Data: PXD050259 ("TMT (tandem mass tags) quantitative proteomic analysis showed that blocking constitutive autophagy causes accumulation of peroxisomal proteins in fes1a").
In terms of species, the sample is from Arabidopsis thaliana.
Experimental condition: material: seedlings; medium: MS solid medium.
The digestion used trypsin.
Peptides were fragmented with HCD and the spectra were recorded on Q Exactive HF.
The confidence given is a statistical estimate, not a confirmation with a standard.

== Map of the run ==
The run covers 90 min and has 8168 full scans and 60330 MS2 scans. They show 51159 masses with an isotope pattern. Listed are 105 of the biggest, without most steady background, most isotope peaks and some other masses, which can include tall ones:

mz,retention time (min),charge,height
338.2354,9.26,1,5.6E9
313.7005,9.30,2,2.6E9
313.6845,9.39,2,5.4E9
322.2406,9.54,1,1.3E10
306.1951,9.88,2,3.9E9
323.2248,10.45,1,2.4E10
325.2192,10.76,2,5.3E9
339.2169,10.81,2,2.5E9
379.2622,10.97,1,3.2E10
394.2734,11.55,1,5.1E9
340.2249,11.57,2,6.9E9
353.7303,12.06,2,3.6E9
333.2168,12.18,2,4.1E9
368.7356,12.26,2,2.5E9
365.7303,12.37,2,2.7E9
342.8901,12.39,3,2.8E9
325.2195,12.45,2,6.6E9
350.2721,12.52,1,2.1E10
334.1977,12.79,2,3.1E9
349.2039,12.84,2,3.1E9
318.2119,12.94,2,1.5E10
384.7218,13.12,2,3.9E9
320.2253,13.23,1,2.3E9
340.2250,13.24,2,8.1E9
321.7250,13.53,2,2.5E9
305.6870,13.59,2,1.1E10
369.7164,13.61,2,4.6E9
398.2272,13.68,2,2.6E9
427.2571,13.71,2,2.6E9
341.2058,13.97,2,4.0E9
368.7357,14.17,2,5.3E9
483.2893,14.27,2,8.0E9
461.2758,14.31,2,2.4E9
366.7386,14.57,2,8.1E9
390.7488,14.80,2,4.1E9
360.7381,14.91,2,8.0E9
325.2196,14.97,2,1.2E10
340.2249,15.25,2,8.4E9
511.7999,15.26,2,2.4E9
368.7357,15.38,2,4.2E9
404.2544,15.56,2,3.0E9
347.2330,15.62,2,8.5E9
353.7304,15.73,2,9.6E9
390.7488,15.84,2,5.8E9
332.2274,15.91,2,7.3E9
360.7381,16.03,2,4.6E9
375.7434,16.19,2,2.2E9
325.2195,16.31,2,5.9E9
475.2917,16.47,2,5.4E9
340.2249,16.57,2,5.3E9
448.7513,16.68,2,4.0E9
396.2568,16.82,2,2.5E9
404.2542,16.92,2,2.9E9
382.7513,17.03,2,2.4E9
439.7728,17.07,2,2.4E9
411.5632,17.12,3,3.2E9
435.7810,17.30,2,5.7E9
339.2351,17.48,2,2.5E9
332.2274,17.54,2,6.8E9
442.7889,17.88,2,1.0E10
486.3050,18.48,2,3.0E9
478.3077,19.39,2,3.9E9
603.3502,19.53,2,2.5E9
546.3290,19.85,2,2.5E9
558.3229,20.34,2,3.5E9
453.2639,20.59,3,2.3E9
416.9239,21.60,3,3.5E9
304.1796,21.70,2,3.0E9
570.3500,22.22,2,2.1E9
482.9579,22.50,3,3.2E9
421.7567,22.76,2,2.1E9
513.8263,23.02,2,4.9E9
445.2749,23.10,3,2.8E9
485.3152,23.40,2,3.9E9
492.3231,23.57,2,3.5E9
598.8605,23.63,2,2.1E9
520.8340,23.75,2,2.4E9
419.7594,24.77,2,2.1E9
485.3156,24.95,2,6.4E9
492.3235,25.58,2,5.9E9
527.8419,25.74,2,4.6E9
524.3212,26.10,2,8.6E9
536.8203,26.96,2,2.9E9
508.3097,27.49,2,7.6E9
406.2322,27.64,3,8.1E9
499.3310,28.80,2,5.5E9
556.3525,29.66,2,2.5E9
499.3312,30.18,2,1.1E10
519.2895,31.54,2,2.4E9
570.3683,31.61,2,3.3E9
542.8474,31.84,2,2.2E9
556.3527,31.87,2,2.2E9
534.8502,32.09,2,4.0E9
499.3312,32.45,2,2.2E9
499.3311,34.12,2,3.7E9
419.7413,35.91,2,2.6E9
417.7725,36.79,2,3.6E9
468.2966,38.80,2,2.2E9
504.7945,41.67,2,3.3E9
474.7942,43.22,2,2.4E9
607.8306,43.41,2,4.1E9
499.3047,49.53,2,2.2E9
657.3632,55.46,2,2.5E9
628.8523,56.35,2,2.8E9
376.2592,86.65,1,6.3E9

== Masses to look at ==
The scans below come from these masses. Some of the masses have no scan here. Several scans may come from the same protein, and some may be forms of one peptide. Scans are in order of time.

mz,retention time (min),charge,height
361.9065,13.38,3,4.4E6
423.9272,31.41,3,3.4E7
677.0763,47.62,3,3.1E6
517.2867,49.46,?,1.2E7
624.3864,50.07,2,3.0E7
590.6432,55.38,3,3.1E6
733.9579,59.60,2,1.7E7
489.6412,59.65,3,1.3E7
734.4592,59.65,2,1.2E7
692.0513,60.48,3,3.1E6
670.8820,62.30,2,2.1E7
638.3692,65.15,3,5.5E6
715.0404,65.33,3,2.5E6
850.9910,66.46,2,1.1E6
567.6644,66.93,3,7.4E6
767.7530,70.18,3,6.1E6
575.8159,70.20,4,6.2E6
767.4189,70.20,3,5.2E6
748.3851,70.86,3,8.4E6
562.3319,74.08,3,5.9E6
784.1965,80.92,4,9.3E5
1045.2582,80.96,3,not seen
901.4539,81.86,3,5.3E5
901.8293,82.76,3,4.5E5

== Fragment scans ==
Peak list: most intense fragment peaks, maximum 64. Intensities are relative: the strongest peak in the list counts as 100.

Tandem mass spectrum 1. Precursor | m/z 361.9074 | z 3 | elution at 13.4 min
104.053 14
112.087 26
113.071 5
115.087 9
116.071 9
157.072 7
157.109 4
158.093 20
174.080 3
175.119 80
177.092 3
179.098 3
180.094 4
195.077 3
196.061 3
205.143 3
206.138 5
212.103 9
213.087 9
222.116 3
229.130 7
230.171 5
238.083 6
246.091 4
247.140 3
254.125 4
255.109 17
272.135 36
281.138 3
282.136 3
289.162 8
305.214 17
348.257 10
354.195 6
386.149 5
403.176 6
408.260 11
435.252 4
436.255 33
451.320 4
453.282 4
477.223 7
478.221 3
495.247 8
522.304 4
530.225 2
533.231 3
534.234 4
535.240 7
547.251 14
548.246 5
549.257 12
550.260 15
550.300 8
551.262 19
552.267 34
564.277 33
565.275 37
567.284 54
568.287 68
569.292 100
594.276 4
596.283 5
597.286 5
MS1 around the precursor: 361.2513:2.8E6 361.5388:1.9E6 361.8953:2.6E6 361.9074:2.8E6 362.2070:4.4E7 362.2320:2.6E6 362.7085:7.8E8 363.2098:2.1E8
Candidates, best first: unidentified

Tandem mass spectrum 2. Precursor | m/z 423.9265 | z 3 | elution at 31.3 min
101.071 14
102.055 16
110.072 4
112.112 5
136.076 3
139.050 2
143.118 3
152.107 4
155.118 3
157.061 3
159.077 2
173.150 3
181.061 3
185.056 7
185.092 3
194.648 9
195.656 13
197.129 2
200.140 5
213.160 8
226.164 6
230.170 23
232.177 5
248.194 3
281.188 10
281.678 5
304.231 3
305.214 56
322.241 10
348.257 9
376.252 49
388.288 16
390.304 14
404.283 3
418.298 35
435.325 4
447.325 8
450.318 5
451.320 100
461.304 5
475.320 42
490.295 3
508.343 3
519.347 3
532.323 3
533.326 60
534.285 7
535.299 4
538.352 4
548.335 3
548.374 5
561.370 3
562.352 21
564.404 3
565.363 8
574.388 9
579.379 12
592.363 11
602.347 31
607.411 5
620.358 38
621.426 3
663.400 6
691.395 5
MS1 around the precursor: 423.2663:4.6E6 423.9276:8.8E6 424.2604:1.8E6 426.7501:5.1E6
Candidates, best first:
1. (tmtpro)-AVSEGAK(tmtpro) (uncertain)
Annotation:
  451.320 y1
  226.164 y1++
  579.379 y3
  376.252 b1
  475.320 b2
  562.352 b3
  691.395 b4
  561.370 y3-H2O
  281.678 y3-NH3++
  348.257 a1
  447.325 a2
  663.400 a4
  102.055 imm. E
  305.214 tag ion

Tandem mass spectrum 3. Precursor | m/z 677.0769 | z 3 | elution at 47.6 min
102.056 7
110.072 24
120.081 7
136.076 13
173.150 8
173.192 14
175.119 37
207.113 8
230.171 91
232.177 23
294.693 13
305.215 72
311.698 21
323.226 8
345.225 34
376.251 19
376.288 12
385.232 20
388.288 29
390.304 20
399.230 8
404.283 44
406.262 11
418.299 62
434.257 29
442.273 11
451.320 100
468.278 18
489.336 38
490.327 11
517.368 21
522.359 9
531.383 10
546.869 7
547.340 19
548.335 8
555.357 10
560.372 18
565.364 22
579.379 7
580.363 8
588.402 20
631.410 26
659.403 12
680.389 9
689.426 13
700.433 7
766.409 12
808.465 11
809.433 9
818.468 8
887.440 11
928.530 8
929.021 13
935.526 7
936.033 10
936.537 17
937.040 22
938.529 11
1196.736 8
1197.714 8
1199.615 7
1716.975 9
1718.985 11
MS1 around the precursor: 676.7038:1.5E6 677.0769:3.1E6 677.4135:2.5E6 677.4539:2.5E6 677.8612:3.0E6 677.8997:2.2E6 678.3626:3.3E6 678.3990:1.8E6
Candidates, best first:
1. (tmtpro)-LK(tmtpro)ELQEDNK(tmtpro) (secure)
Annotation:
  451.320 y1
  565.364 y2
  680.389 y3
  809.433 y4
  418.299 b1
  490.327 b3++
  546.869 b4++
  548.335 y2-NH3
  390.304 a1
  102.056 imm. E
  305.215 tag ion

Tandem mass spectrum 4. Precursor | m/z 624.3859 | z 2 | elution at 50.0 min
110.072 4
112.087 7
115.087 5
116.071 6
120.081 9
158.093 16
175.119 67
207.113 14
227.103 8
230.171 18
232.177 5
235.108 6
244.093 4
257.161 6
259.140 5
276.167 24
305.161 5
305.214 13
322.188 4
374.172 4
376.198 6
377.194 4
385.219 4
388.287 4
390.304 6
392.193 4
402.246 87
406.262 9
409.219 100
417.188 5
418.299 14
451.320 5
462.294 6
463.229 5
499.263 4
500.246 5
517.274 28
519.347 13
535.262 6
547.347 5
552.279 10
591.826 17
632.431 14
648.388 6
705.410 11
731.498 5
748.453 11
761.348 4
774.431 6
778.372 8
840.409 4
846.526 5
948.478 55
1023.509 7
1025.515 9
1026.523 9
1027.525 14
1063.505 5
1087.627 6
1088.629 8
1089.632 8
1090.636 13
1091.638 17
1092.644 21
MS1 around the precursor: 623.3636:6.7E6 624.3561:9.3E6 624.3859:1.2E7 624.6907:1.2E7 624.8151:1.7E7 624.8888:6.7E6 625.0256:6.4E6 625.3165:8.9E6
Candidates, best first:
1. (tmtpro)-TILVN(deam)GAVR (secure)
Annotation:
  175.119 y1
  402.246 y4
  517.274 y5
  259.140 y5++
  406.262 b1
  519.347 b2
  632.431 b3
  731.498 b4
  846.526 b5
  158.093 y1-NH3
  257.161 y2-NH3
  385.219 y4-NH3
  500.246 y5-NH3
  244.093 internal N(deam)GA
  112.087 imm. R-NH3
  305.214 tag ion

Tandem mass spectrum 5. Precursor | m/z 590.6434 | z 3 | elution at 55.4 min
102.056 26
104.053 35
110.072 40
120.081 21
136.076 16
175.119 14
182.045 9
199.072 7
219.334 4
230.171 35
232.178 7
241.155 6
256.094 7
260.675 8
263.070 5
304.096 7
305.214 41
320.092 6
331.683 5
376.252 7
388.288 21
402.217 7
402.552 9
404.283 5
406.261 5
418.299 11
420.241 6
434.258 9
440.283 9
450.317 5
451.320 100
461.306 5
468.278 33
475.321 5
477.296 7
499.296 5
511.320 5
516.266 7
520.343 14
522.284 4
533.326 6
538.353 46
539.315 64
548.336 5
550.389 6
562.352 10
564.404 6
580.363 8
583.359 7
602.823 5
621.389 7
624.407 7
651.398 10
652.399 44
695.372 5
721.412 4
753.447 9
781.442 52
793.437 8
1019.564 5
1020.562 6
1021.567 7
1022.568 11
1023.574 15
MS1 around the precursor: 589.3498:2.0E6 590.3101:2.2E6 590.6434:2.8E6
Candidates, best first:
1. (tmtpro)-YALEM(ox)GDMSK(tmtpro) with an M+1 precursor (uncertain)
2. (tmtpro)-YALEMGDM(ox)SK(tmtpro) with an M+1 precursor (uncertain)
Annotation, taking the likeliest candidate:
  451.320 y1
  538.353 y2
  468.278 b1
  539.315 b2
  652.399 b3
  781.442 b4
  520.343 y2-H2O
  260.675 y2-H2O++
  440.283 a1
  511.320 a2
  624.407 a3
  753.447 a4
  304.096 internal GDM
  320.092 internal M(ox)GD
  102.056 imm. E
  104.053 imm. M
  136.076 imm. Y
  305.214 tag ion

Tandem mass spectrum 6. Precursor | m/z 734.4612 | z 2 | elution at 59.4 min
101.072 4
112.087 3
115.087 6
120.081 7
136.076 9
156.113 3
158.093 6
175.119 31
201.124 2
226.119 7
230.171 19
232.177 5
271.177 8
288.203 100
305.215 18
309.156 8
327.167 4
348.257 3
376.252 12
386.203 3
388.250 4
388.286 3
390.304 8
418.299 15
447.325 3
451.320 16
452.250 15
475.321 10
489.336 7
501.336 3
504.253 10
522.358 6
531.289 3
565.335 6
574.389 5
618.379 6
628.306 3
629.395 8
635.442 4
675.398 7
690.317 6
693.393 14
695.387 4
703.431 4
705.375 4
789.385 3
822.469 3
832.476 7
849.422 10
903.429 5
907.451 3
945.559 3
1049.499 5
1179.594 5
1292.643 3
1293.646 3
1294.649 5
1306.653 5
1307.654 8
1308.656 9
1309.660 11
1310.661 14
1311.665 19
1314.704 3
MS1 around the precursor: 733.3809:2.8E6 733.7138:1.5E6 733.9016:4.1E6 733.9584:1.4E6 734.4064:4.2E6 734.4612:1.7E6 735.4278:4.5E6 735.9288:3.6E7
Candidates, best first:
1. (tmtpro)-AVVEELAK(tmtpro) with an M+1 precursor (probable)
Annotation:
  451.320 y1
  522.358 y2
  635.442 y3
  376.252 b1
  475.321 b2
  574.389 b3
  703.431 b4
  832.476 b5
  945.559 b6
  348.257 a1
  447.325 a2
  305.215 tag ion

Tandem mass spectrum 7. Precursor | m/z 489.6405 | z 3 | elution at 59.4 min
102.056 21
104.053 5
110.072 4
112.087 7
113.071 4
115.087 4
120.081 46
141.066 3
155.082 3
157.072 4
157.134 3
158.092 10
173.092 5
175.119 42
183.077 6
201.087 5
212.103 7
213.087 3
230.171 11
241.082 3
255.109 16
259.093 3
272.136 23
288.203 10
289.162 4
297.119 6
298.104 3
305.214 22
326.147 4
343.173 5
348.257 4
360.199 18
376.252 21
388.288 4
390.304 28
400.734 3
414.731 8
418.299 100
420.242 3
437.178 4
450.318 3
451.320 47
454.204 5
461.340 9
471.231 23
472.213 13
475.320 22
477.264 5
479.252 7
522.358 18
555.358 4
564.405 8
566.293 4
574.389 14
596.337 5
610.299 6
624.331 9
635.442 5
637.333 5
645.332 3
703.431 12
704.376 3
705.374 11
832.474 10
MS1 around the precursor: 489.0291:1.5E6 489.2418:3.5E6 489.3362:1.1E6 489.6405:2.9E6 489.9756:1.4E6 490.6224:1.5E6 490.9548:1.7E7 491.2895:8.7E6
Candidates, best first:
1. (tmtpro)-AVVEELAK(tmtpro) (secure)
Annotation:
  451.320 y1
  522.358 y2
  635.442 y3
  376.252 b1
  475.320 b2
  574.389 b3
  703.431 b4
  832.474 b5
  348.257 a1
  102.056 imm. E
  305.214 tag ion

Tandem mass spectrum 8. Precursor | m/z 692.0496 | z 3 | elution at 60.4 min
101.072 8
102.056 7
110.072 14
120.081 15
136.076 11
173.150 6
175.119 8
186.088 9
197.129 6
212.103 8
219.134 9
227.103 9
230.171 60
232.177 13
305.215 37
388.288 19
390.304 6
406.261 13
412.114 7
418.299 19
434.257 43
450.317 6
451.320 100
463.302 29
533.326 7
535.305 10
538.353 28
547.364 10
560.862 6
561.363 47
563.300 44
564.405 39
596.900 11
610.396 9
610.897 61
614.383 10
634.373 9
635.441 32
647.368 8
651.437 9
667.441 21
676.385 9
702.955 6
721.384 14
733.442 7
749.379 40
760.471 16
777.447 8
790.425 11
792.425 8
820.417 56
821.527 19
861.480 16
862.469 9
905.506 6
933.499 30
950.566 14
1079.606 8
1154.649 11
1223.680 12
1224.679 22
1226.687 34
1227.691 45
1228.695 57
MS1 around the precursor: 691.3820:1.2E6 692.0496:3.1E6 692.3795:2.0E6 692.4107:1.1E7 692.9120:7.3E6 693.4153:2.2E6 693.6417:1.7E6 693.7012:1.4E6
Candidates, best first:
1. (tmtpro)-EIENAVGGAM(ox)ELSK(tmtpro) with an M+2 precursor (secure)
Annotation:
  451.320 y1
  538.353 y2
  651.437 y3
  434.257 b1
  676.385 b3
  790.425 b4
  406.261 a1
  102.056 imm. E
  305.215 tag ion

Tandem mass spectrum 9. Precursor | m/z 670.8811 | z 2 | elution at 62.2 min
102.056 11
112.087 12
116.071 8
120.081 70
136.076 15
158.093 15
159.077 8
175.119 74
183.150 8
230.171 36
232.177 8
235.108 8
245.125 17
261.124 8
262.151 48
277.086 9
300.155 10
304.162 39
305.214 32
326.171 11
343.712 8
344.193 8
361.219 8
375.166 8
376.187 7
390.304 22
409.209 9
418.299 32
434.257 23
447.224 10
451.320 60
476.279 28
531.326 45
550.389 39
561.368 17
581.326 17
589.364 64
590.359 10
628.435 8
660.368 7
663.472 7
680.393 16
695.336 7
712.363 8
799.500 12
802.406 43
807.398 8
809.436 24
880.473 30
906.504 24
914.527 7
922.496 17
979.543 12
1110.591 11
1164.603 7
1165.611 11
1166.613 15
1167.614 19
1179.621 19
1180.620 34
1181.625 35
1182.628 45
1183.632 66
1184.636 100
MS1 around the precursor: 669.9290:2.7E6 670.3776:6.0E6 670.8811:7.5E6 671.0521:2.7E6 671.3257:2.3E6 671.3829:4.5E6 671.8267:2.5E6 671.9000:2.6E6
Candidates, best first:
1. (tmtpro)-EFVEAVVSR with an M+1 precursor (secure)
Annotation:
  175.119 y1
  262.151 y2
  361.219 y3
  531.326 y5
  660.368 y6
  906.504 y8
  434.257 b1
  581.326 b2
  680.393 b3
  809.436 b4
  880.473 b5
  979.543 b6
  158.093 y1-NH3
  245.125 y2-NH3
  344.193 y3-NH3
  300.155 internal VEA
  376.187 internal FVE
  447.224 internal FVEA
  102.056 imm. E
  112.087 imm. R-NH3
  120.081 imm. F
  305.214 tag ion

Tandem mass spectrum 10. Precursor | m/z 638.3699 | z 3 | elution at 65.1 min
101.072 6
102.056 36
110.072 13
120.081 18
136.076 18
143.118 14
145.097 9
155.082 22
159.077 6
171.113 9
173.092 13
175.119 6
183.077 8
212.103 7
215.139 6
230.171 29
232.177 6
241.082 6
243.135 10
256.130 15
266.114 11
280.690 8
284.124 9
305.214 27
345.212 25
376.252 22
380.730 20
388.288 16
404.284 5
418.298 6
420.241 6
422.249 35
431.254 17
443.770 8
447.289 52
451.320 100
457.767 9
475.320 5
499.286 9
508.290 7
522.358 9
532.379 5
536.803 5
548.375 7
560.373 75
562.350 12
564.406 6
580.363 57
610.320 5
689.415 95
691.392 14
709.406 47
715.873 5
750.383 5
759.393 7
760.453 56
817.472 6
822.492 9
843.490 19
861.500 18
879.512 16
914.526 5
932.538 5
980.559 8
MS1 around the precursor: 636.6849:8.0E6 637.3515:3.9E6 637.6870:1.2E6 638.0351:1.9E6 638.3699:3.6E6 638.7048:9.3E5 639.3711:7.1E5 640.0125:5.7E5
Candidates, best first:
1. (tmtpro)-AALEATATGLEEK(tmtpro) with an M+1 precursor (secure)
Annotation:
  451.320 y1
  580.363 y2
  709.406 y3
  822.492 y4
  879.512 y5
  980.559 y6
  376.252 b1
  447.289 b2
  560.373 b3
  689.415 b4
  760.453 b5
  861.500 b6
  932.538 b7
  562.350 y2-H2O
  691.392 y3-H2O
  431.254 y5-H2O++
  843.490 b6-H2O
  914.526 b7-H2O
  532.379 a3
  143.118 internal GL-CO
  145.097 internal AT-CO
  155.082 internal AT-H2O
  159.077 internal TG
  171.113 internal GL
  173.092 internal AT
  215.139 internal LE-CO
  243.135 internal LE
  102.056 imm. E
  305.214 tag ion

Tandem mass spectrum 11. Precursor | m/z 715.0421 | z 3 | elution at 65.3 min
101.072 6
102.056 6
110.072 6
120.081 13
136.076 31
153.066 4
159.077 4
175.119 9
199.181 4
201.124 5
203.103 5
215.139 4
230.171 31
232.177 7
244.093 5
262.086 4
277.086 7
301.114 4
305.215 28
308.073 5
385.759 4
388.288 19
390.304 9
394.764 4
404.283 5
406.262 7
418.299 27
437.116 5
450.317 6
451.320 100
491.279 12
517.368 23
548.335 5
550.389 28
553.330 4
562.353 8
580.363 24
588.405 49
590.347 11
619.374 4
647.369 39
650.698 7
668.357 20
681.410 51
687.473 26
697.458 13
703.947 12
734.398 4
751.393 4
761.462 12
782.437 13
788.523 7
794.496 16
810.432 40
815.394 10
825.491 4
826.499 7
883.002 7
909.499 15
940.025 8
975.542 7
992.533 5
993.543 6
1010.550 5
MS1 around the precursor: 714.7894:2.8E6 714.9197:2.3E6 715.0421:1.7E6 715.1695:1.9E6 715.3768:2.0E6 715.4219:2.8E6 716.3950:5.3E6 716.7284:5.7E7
Candidates, best first:
1. (tmtpro)-GEVGYVTC(cam)M(ox)EFVK(tmtpro) (secure)
Annotation:
  451.320 y1
  550.389 y2
  697.458 y3
  826.499 y4
  491.279 b2
  590.347 b3
  647.369 b4
  810.432 b5
  909.499 b6
  1010.550 b7
  992.533 b7-H2O
  562.353 a3
  619.374 a4
  782.437 a5
  437.116 internal C(cam)M(ox)E
  102.056 imm. E
  120.081 imm. F
  136.076 imm. Y
  305.215 tag ion
  993.543 b7-H2O iso1

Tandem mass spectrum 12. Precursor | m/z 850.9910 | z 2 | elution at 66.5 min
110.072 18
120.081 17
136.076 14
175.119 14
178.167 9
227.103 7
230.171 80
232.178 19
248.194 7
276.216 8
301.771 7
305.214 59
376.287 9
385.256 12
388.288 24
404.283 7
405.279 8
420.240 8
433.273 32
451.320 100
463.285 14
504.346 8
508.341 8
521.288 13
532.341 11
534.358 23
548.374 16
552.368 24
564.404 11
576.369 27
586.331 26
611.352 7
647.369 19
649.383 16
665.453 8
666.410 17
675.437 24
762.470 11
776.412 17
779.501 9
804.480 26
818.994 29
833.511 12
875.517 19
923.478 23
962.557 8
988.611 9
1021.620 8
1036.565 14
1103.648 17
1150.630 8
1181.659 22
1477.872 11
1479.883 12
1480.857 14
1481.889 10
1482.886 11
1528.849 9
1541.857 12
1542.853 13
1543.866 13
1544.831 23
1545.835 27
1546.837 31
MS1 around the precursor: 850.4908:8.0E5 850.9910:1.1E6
Candidates, best first:
1. (tmtpro)-GTLVEAIDM(ox)K(tmtpro) (secure)
Annotation:
  451.320 y1
  463.285 b2
  576.369 b3
  675.437 b4
  804.480 b5
  875.517 b6
  988.611 b7
  534.358 y2-CH4SO
  649.383 y3-CH4SO
  762.470 y4-CH4SO
  833.511 y5-CH4SO
  548.374 a3
  818.994 prec-CH4SO++
  305.214 tag ion

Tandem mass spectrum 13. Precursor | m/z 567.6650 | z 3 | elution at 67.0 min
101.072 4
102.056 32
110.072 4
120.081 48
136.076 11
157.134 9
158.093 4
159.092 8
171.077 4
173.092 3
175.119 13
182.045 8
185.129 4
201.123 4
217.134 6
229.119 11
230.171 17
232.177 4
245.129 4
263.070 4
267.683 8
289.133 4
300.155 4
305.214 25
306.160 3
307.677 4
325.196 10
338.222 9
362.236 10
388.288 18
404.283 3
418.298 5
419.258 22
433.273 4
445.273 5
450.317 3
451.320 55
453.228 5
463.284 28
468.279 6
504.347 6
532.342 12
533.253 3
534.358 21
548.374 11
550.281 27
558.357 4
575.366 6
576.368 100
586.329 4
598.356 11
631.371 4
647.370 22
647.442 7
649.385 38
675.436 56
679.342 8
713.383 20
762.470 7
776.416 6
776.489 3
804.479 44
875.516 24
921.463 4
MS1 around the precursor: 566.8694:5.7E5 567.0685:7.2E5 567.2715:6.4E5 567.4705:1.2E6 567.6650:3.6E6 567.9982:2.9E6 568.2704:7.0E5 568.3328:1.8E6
The same neutral mass as scan 12, in a different charge state. The peaks in common include scan 12's b2, b3, b4, b5, b6 and y1.
Candidates, best first:
1. (tmtpro)-GTLVEAIDM(ox)K(tmtpro) (secure)
Annotation:
  451.320 y1
  598.356 y2
  713.383 y3
  362.236 b1
  463.284 b2
  576.368 b3
  675.436 b4
  804.479 b5
  875.516 b6
  534.358 y2-CH4SO
  649.385 y3-CH4SO
  762.470 y4-CH4SO
  445.273 b2-H2O
  558.357 b3-H2O
  548.374 a3
  647.442 a4
  776.489 a5
  157.134 internal AI-CO
  185.129 internal AI
  201.123 internal VE-CO
  229.119 internal VE
  263.070 internal DM(ox)
  300.155 internal VEA
  102.056 imm. E
  305.214 tag ion

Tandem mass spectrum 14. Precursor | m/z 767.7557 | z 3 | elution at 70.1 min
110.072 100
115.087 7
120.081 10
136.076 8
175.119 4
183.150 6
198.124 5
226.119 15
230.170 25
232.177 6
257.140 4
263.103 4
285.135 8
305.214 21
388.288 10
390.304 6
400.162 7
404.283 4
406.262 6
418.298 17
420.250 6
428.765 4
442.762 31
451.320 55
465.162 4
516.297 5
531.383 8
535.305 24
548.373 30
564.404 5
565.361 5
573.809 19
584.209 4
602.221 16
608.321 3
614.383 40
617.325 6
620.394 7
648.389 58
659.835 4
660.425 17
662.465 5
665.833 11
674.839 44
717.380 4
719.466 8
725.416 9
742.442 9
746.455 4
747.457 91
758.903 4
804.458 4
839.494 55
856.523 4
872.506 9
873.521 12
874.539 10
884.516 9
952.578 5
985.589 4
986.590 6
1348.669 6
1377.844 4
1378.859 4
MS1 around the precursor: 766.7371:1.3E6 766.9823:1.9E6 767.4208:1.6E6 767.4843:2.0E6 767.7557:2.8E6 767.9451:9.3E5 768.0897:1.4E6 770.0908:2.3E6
Candidates, best first:
1. (tmtpro)-TELVHFDSDLPQYK(tmtpro) with an M+1 precursor (secure)
Annotation:
  451.320 y1
  614.383 y2
  742.442 y3
  839.494 y4
  420.250 y4++
  952.578 y5
  406.262 b1
  535.305 b2
  648.389 b3
  747.457 b4
  884.516 b5
  442.762 b5++
  516.297 b6++
  573.809 b7++
  617.325 b8++
  1348.669 b9
  674.839 b9++
  725.416 y3-NH3
  608.321 b8-H2O++
  665.833 b9-H2O++
  620.394 a3
  719.466 a4
  856.523 a5
  198.124 internal PQ-CO
  226.119 internal PQ
  257.140 internal HF-CO
  263.103 internal FD
  285.135 internal HF
  400.162 internal HFD
  465.162 internal FDSD
  110.072 imm. H
  120.081 imm. F
  136.076 imm. Y
  305.214 tag ion

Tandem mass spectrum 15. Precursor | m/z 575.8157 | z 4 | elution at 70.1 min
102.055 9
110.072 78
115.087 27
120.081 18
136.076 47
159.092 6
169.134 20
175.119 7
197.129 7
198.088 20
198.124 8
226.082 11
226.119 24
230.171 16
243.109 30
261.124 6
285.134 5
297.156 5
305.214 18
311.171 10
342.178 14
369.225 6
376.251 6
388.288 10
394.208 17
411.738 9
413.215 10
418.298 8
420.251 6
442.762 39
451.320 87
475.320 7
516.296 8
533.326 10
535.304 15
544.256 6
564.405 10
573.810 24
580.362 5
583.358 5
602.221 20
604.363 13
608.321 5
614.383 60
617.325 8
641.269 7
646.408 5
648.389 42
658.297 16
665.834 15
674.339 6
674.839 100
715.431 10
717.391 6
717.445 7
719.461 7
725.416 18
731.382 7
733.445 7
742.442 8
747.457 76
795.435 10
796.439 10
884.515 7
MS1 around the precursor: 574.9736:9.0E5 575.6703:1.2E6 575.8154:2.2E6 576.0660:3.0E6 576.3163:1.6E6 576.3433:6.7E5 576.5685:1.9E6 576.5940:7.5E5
Candidates, best first:
1. (tmtpro)-TELVHFDSDLPQYK(tmtpro) (secure)
Annotation:
  451.320 y1
  614.383 y2
  742.442 y3
  420.251 y4++
  535.304 b2
  648.389 b3
  747.457 b4
  884.515 b5
  442.762 b5++
  516.296 b6++
  573.810 b7++
  617.325 b8++
  674.839 b9++
  731.382 b10++
  725.416 y3-NH3
  411.738 y4-NH3++
  608.321 b8-H2O++
  665.834 b9-H2O++
  719.461 a4
  198.124 internal PQ-CO
  226.119 internal PQ
  285.134 internal HF
  102.055 imm. E
  110.072 imm. H
  120.081 imm. F
  136.076 imm. Y
  305.214 tag ion

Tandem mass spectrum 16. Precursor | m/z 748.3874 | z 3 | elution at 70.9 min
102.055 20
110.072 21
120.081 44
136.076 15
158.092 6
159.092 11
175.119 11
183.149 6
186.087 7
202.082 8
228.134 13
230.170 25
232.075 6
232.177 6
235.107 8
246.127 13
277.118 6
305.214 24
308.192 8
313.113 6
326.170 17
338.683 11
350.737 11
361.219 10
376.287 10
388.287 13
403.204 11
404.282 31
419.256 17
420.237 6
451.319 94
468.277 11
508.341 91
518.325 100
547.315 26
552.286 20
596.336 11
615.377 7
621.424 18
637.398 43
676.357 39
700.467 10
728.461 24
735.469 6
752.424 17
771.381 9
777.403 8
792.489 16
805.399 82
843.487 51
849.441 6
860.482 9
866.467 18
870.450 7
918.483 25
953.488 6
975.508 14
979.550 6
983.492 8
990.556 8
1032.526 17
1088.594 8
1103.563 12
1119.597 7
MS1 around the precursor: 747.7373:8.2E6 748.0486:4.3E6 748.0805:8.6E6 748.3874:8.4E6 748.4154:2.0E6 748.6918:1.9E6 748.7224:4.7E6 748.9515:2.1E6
Candidates, best first:
1. (tmtpro)-NQEELNAC(cam)LNDWK(tmtpro) with an M+1 precursor (secure)
Annotation:
  451.319 y1
  637.398 y2
  752.424 y3
  866.467 y4
  979.550 y5
  419.256 b1
  547.315 b2
  676.357 b3
  805.399 b4
  918.483 b5
  1032.526 b6
  1103.563 b7
  849.441 y4-NH3
  777.403 a4
  102.055 imm. E
  159.092 imm. W
  305.214 tag ion

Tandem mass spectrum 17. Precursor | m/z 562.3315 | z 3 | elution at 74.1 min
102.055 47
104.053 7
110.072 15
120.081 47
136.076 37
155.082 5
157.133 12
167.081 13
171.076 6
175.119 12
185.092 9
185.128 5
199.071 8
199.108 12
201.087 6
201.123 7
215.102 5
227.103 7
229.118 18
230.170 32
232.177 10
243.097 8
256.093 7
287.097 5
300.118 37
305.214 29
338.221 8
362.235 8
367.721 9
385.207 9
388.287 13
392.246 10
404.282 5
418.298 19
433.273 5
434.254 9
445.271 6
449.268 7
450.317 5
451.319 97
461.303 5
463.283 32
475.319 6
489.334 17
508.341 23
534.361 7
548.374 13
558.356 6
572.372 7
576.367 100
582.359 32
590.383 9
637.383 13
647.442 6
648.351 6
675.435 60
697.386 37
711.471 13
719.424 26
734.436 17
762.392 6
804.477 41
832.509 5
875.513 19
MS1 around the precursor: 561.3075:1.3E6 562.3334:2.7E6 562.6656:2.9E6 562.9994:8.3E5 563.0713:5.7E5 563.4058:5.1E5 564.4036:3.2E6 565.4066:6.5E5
Relative to scan 12, this peptide measures about 15.99 Da lighter. Shared peaks include scan 12's b2, b3, b4, b5, b6 and y1.
Candidates, best first:
1. (tmtpro)-GTLVEAIDMK(tmtpro) (secure)
Annotation:
  451.319 y1
  582.359 y2
  697.386 y3
  362.235 b1
  463.283 b2
  576.367 b3
  675.435 b4
  804.477 b5
  875.513 b6
  445.271 b2-H2O
  558.356 b3-H2O
  548.374 a3
  647.442 a4
  157.133 internal AI-CO
  185.128 internal AI
  201.087 internal EA
  201.123 internal VE-CO
  229.118 internal VE
  102.055 imm. E
  104.053 imm. M
  305.214 tag ion
Looks chimeric with: (tmtpro)-LATELGDNVPSLPEGK(tmtpro) (4+), giving b2 489.334, y2 508.341, b3 590.383, y3 637.383, b4 719.424, y4 734.436, b5 832.509

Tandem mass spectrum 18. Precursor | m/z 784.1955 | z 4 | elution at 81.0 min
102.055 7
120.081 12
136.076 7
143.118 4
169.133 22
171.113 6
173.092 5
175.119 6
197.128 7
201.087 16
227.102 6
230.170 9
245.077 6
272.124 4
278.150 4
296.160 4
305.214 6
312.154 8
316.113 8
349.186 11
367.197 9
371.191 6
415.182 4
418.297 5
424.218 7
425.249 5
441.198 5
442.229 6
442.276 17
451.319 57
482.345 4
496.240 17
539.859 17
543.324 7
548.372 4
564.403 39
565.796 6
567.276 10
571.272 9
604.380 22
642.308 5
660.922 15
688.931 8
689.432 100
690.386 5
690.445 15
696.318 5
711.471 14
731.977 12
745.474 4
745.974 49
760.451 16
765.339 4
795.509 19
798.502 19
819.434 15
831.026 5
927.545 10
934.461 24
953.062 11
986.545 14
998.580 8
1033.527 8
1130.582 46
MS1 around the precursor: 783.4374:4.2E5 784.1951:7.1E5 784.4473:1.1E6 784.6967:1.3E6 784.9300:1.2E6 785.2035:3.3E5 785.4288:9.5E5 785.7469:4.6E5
Candidates, best first:
1. (tmtpro)-K(tmtpro)LLDELGIVAEDVPVDEFTPLGR (secure)
Annotation:
  175.119 y1
  442.276 y4
  543.324 y5
  690.386 y6
  819.434 y7
  934.461 y8
  1033.527 y9
  1130.582 y10
  565.796 y10++
  482.345 b3++
  539.859 b4++
  604.380 b5++
  660.922 b6++
  689.432 b7++
  745.974 b8++
  795.509 b9++
  831.026 b10++
  953.062 b12++
  425.249 y4-NH3
  143.118 internal LG-CO
  169.133 internal VP-CO
  171.113 internal LG
  173.092 internal AE-CO
  197.128 internal VP
  201.087 internal AE
  245.077 internal DE
  312.154 internal DVP
  316.113 internal AED
  415.182 internal DELG
  441.198 internal EDVP
  102.055 imm. E
  120.081 imm. F
  305.214 tag ion

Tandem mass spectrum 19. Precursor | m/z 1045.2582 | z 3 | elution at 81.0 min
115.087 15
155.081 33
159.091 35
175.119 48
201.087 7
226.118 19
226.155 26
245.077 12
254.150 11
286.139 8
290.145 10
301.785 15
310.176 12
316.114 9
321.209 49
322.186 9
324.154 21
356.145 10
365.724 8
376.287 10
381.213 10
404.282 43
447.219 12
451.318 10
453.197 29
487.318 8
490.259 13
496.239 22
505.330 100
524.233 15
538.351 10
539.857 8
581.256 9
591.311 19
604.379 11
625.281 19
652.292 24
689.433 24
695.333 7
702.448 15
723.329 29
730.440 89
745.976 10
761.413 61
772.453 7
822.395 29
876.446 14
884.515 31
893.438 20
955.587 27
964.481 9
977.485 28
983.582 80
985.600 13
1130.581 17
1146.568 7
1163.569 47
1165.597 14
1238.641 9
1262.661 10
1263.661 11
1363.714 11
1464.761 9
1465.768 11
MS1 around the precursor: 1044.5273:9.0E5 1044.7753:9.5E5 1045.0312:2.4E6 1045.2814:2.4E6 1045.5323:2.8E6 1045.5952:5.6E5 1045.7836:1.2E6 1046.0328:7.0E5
The same neutral mass as scan 18, in a different charge state and at about the same time. Shared peaks include scan 18's b4++, b5++, b7++, b8++, y1 and y10.
Candidates, best first:
1. (tmtpro)-K(tmtpro)LLDELGIVAEDVPVDEFTPLGR (probable)
Annotation:
  175.119 y1
  1130.581 y10
  539.857 b4++
  604.379 b5++
  689.433 b7++
  745.976 b8++

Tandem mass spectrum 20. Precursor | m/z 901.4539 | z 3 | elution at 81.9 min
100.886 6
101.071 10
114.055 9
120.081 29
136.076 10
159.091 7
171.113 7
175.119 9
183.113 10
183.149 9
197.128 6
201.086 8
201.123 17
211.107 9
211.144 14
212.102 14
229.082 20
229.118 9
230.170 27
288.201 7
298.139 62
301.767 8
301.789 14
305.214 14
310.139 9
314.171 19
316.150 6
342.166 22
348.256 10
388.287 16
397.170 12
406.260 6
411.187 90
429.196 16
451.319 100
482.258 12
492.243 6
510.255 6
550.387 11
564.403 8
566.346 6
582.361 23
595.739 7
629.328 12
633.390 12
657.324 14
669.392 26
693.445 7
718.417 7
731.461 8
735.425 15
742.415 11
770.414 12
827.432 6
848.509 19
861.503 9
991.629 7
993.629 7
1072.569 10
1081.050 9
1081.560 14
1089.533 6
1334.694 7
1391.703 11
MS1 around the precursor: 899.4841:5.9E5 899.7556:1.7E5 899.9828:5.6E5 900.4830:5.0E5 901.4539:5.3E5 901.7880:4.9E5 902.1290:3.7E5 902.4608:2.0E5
Candidates, best first:
1. (ac)-ADLSLPPDSLFLGFDSSTQSMK(tmtpro) (probable)
Annotation:
  451.319 y1
  582.361 y2
  669.392 y3
  1072.569 y7
  1081.050 y17++
  114.055 b1
  229.082 b2
  342.166 b3
  429.196 b4
  411.187 b4-H2O
  201.086 a2
  314.171 a3
  171.113 internal LG
  183.113 internal LS-H2O
  183.149 internal LP-CO
  201.123 internal LS
  211.144 internal LP
  229.118 internal DL
  298.139 internal DLS-H2O
  310.139 internal PPD
  316.150 internal DLS
  397.170 internal PPDS
  510.255 internal PPDSL
  657.324 internal PPDSLF
  101.071 imm. Q
  120.081 imm. F
  305.214 tag ion
  1081.560 y17++ iso1

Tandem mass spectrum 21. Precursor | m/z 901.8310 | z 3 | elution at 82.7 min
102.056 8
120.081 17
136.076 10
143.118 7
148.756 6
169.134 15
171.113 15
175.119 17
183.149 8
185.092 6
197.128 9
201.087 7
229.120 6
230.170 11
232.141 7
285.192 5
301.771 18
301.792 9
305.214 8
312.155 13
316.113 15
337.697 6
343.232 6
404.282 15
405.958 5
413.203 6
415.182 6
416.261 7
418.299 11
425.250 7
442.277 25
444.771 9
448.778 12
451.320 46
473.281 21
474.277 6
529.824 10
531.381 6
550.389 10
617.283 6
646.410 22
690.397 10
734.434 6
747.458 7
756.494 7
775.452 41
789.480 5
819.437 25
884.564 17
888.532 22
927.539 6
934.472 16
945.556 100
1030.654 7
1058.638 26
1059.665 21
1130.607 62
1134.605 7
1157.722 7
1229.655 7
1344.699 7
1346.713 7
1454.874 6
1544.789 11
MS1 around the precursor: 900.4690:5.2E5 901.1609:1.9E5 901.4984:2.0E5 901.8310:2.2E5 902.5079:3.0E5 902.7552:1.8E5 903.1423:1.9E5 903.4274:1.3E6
Candidates, best first:
1. (tmtpro)-LLDELGIVAEDVPVDEFTPLGR with an M+2 precursor (secure)
Annotation:
  175.119 y1
  232.141 y2
  442.277 y4
  690.397 y6
  819.437 y7
  934.472 y8
  1229.655 y11
  1344.699 y12
  1544.789 y14
  418.299 b1
  531.381 b2
  646.410 b3
  775.452 b4
  888.532 b5
  945.556 b6
  1058.638 b7
  1157.722 b8
  425.250 y4-NH3
  927.539 b6-H2O
  747.458 a4
  1030.654 a7
  143.118 internal LG-CO
  169.134 internal VP-CO
  171.113 internal LG
  197.128 internal VP
  201.087 internal AE
  229.120 internal LD
  312.155 internal DVP
  316.113 internal AED
  415.182 internal DELG
  102.056 imm. E
  120.081 imm. F
  305.214 tag ion

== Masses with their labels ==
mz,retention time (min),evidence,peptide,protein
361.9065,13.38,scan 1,not assigned,-
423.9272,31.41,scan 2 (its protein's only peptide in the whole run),(tmtpro)-AVSEGAK(tmtpro) (only a guess),"TSC10B, if the peptide is right (rests on one peptide)"
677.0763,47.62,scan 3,(tmtpro)-LK(tmtpro)ELQEDNK(tmtpro),Nuclear transport factor 2 (NTF2) family protein (F4IZV9)
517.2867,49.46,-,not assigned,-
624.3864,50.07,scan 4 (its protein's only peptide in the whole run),(tmtpro)-TILVN(deam)GAVR,T26J12.6 (rests on one peptide)
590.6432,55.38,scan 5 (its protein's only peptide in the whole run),(tmtpro)-YALEM(ox)GDMSK(tmtpro) with an M+1 precursor (site uncertain),ORP3A (or a close relative) (rests on one peptide)
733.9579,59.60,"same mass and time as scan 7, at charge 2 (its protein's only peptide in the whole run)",(tmtpro)-AVVEELAK(tmtpro),At5g06060 (rests on one peptide)
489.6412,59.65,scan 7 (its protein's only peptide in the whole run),(tmtpro)-AVVEELAK(tmtpro),At5g06060 (rests on one peptide)
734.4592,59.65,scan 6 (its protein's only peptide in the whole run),(tmtpro)-AVVEELAK(tmtpro) with an M+1 precursor,At5g06060 (rests on one peptide)
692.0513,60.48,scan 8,(tmtpro)-EIENAVGGAM(ox)ELSK(tmtpro) with an M+2 precursor,XK2
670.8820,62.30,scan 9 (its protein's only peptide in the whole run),(tmtpro)-EFVEAVVSR with an M+1 precursor,At5g06060 (rests on one peptide)
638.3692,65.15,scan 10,(tmtpro)-AALEATATGLEEK(tmtpro) with an M+1 precursor,XK2
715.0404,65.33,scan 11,(tmtpro)-GEVGYVTC(cam)M(ox)EFVK(tmtpro),Nuclear transport factor 2 (NTF2) family protein (F4IZV9)
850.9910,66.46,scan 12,(tmtpro)-GTLVEAIDM(ox)K(tmtpro),IPP2
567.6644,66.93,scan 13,(tmtpro)-GTLVEAIDM(ox)K(tmtpro),IPP2
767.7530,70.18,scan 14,(tmtpro)-TELVHFDSDLPQYK(tmtpro) with an M+1 precursor,XK2
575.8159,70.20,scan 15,(tmtpro)-TELVHFDSDLPQYK(tmtpro),XK2
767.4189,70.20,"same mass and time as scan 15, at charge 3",(tmtpro)-TELVHFDSDLPQYK(tmtpro),XK2
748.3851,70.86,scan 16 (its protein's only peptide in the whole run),(tmtpro)-NQEELNAC(cam)LNDWK(tmtpro) with an M+1 precursor,At5g06060 (rests on one peptide)
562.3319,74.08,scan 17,(tmtpro)-GTLVEAIDMK(tmtpro),IPP2
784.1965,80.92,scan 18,(tmtpro)-K(tmtpro)LLDELGIVAEDVPVDEFTPLGR,IPP2
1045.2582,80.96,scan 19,(tmtpro)-K(tmtpro)LLDELGIVAEDVPVDEFTPLGR,IPP2
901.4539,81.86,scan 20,(ac)-ADLSLPPDSLFLGFDSSTQSMK(tmtpro),XK2
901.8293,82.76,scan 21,(tmtpro)-LLDELGIVAEDVPVDEFTPLGR with an M+2 precursor,IPP2

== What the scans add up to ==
- Scans 3 and 11: 2 peptides of Nuclear transport factor 2 (NTF2) family protein (At3g09250, F4IZV9). These scans cover residues 99-107 and 183-195 of its 246 residues.
- Scans 6, 7, 9 and 16: 3 peptides of Tropinone reductase homolog At5g06060 (At5g06060, Q9LHT0). These scans cover residues 26-33, 44-56 and 207-215 of its 264 residues.
- Scans 8, 10, 14, 15 and 20: 4 peptides of Xylulose kinase 2 (XK2, Q949W8). These scans cover residues 2-23, 36-49, 151-164 and 235-247 of its 558 residues.
- Scans 12, 13, 17, 18, 19 and 21: 3 peptides of Isopentenyl-diphosphate Delta-isomerase II, chloroplastic (IPP2, Q42553). These scans cover residues 164-186 and 270-279 of its 284 residues.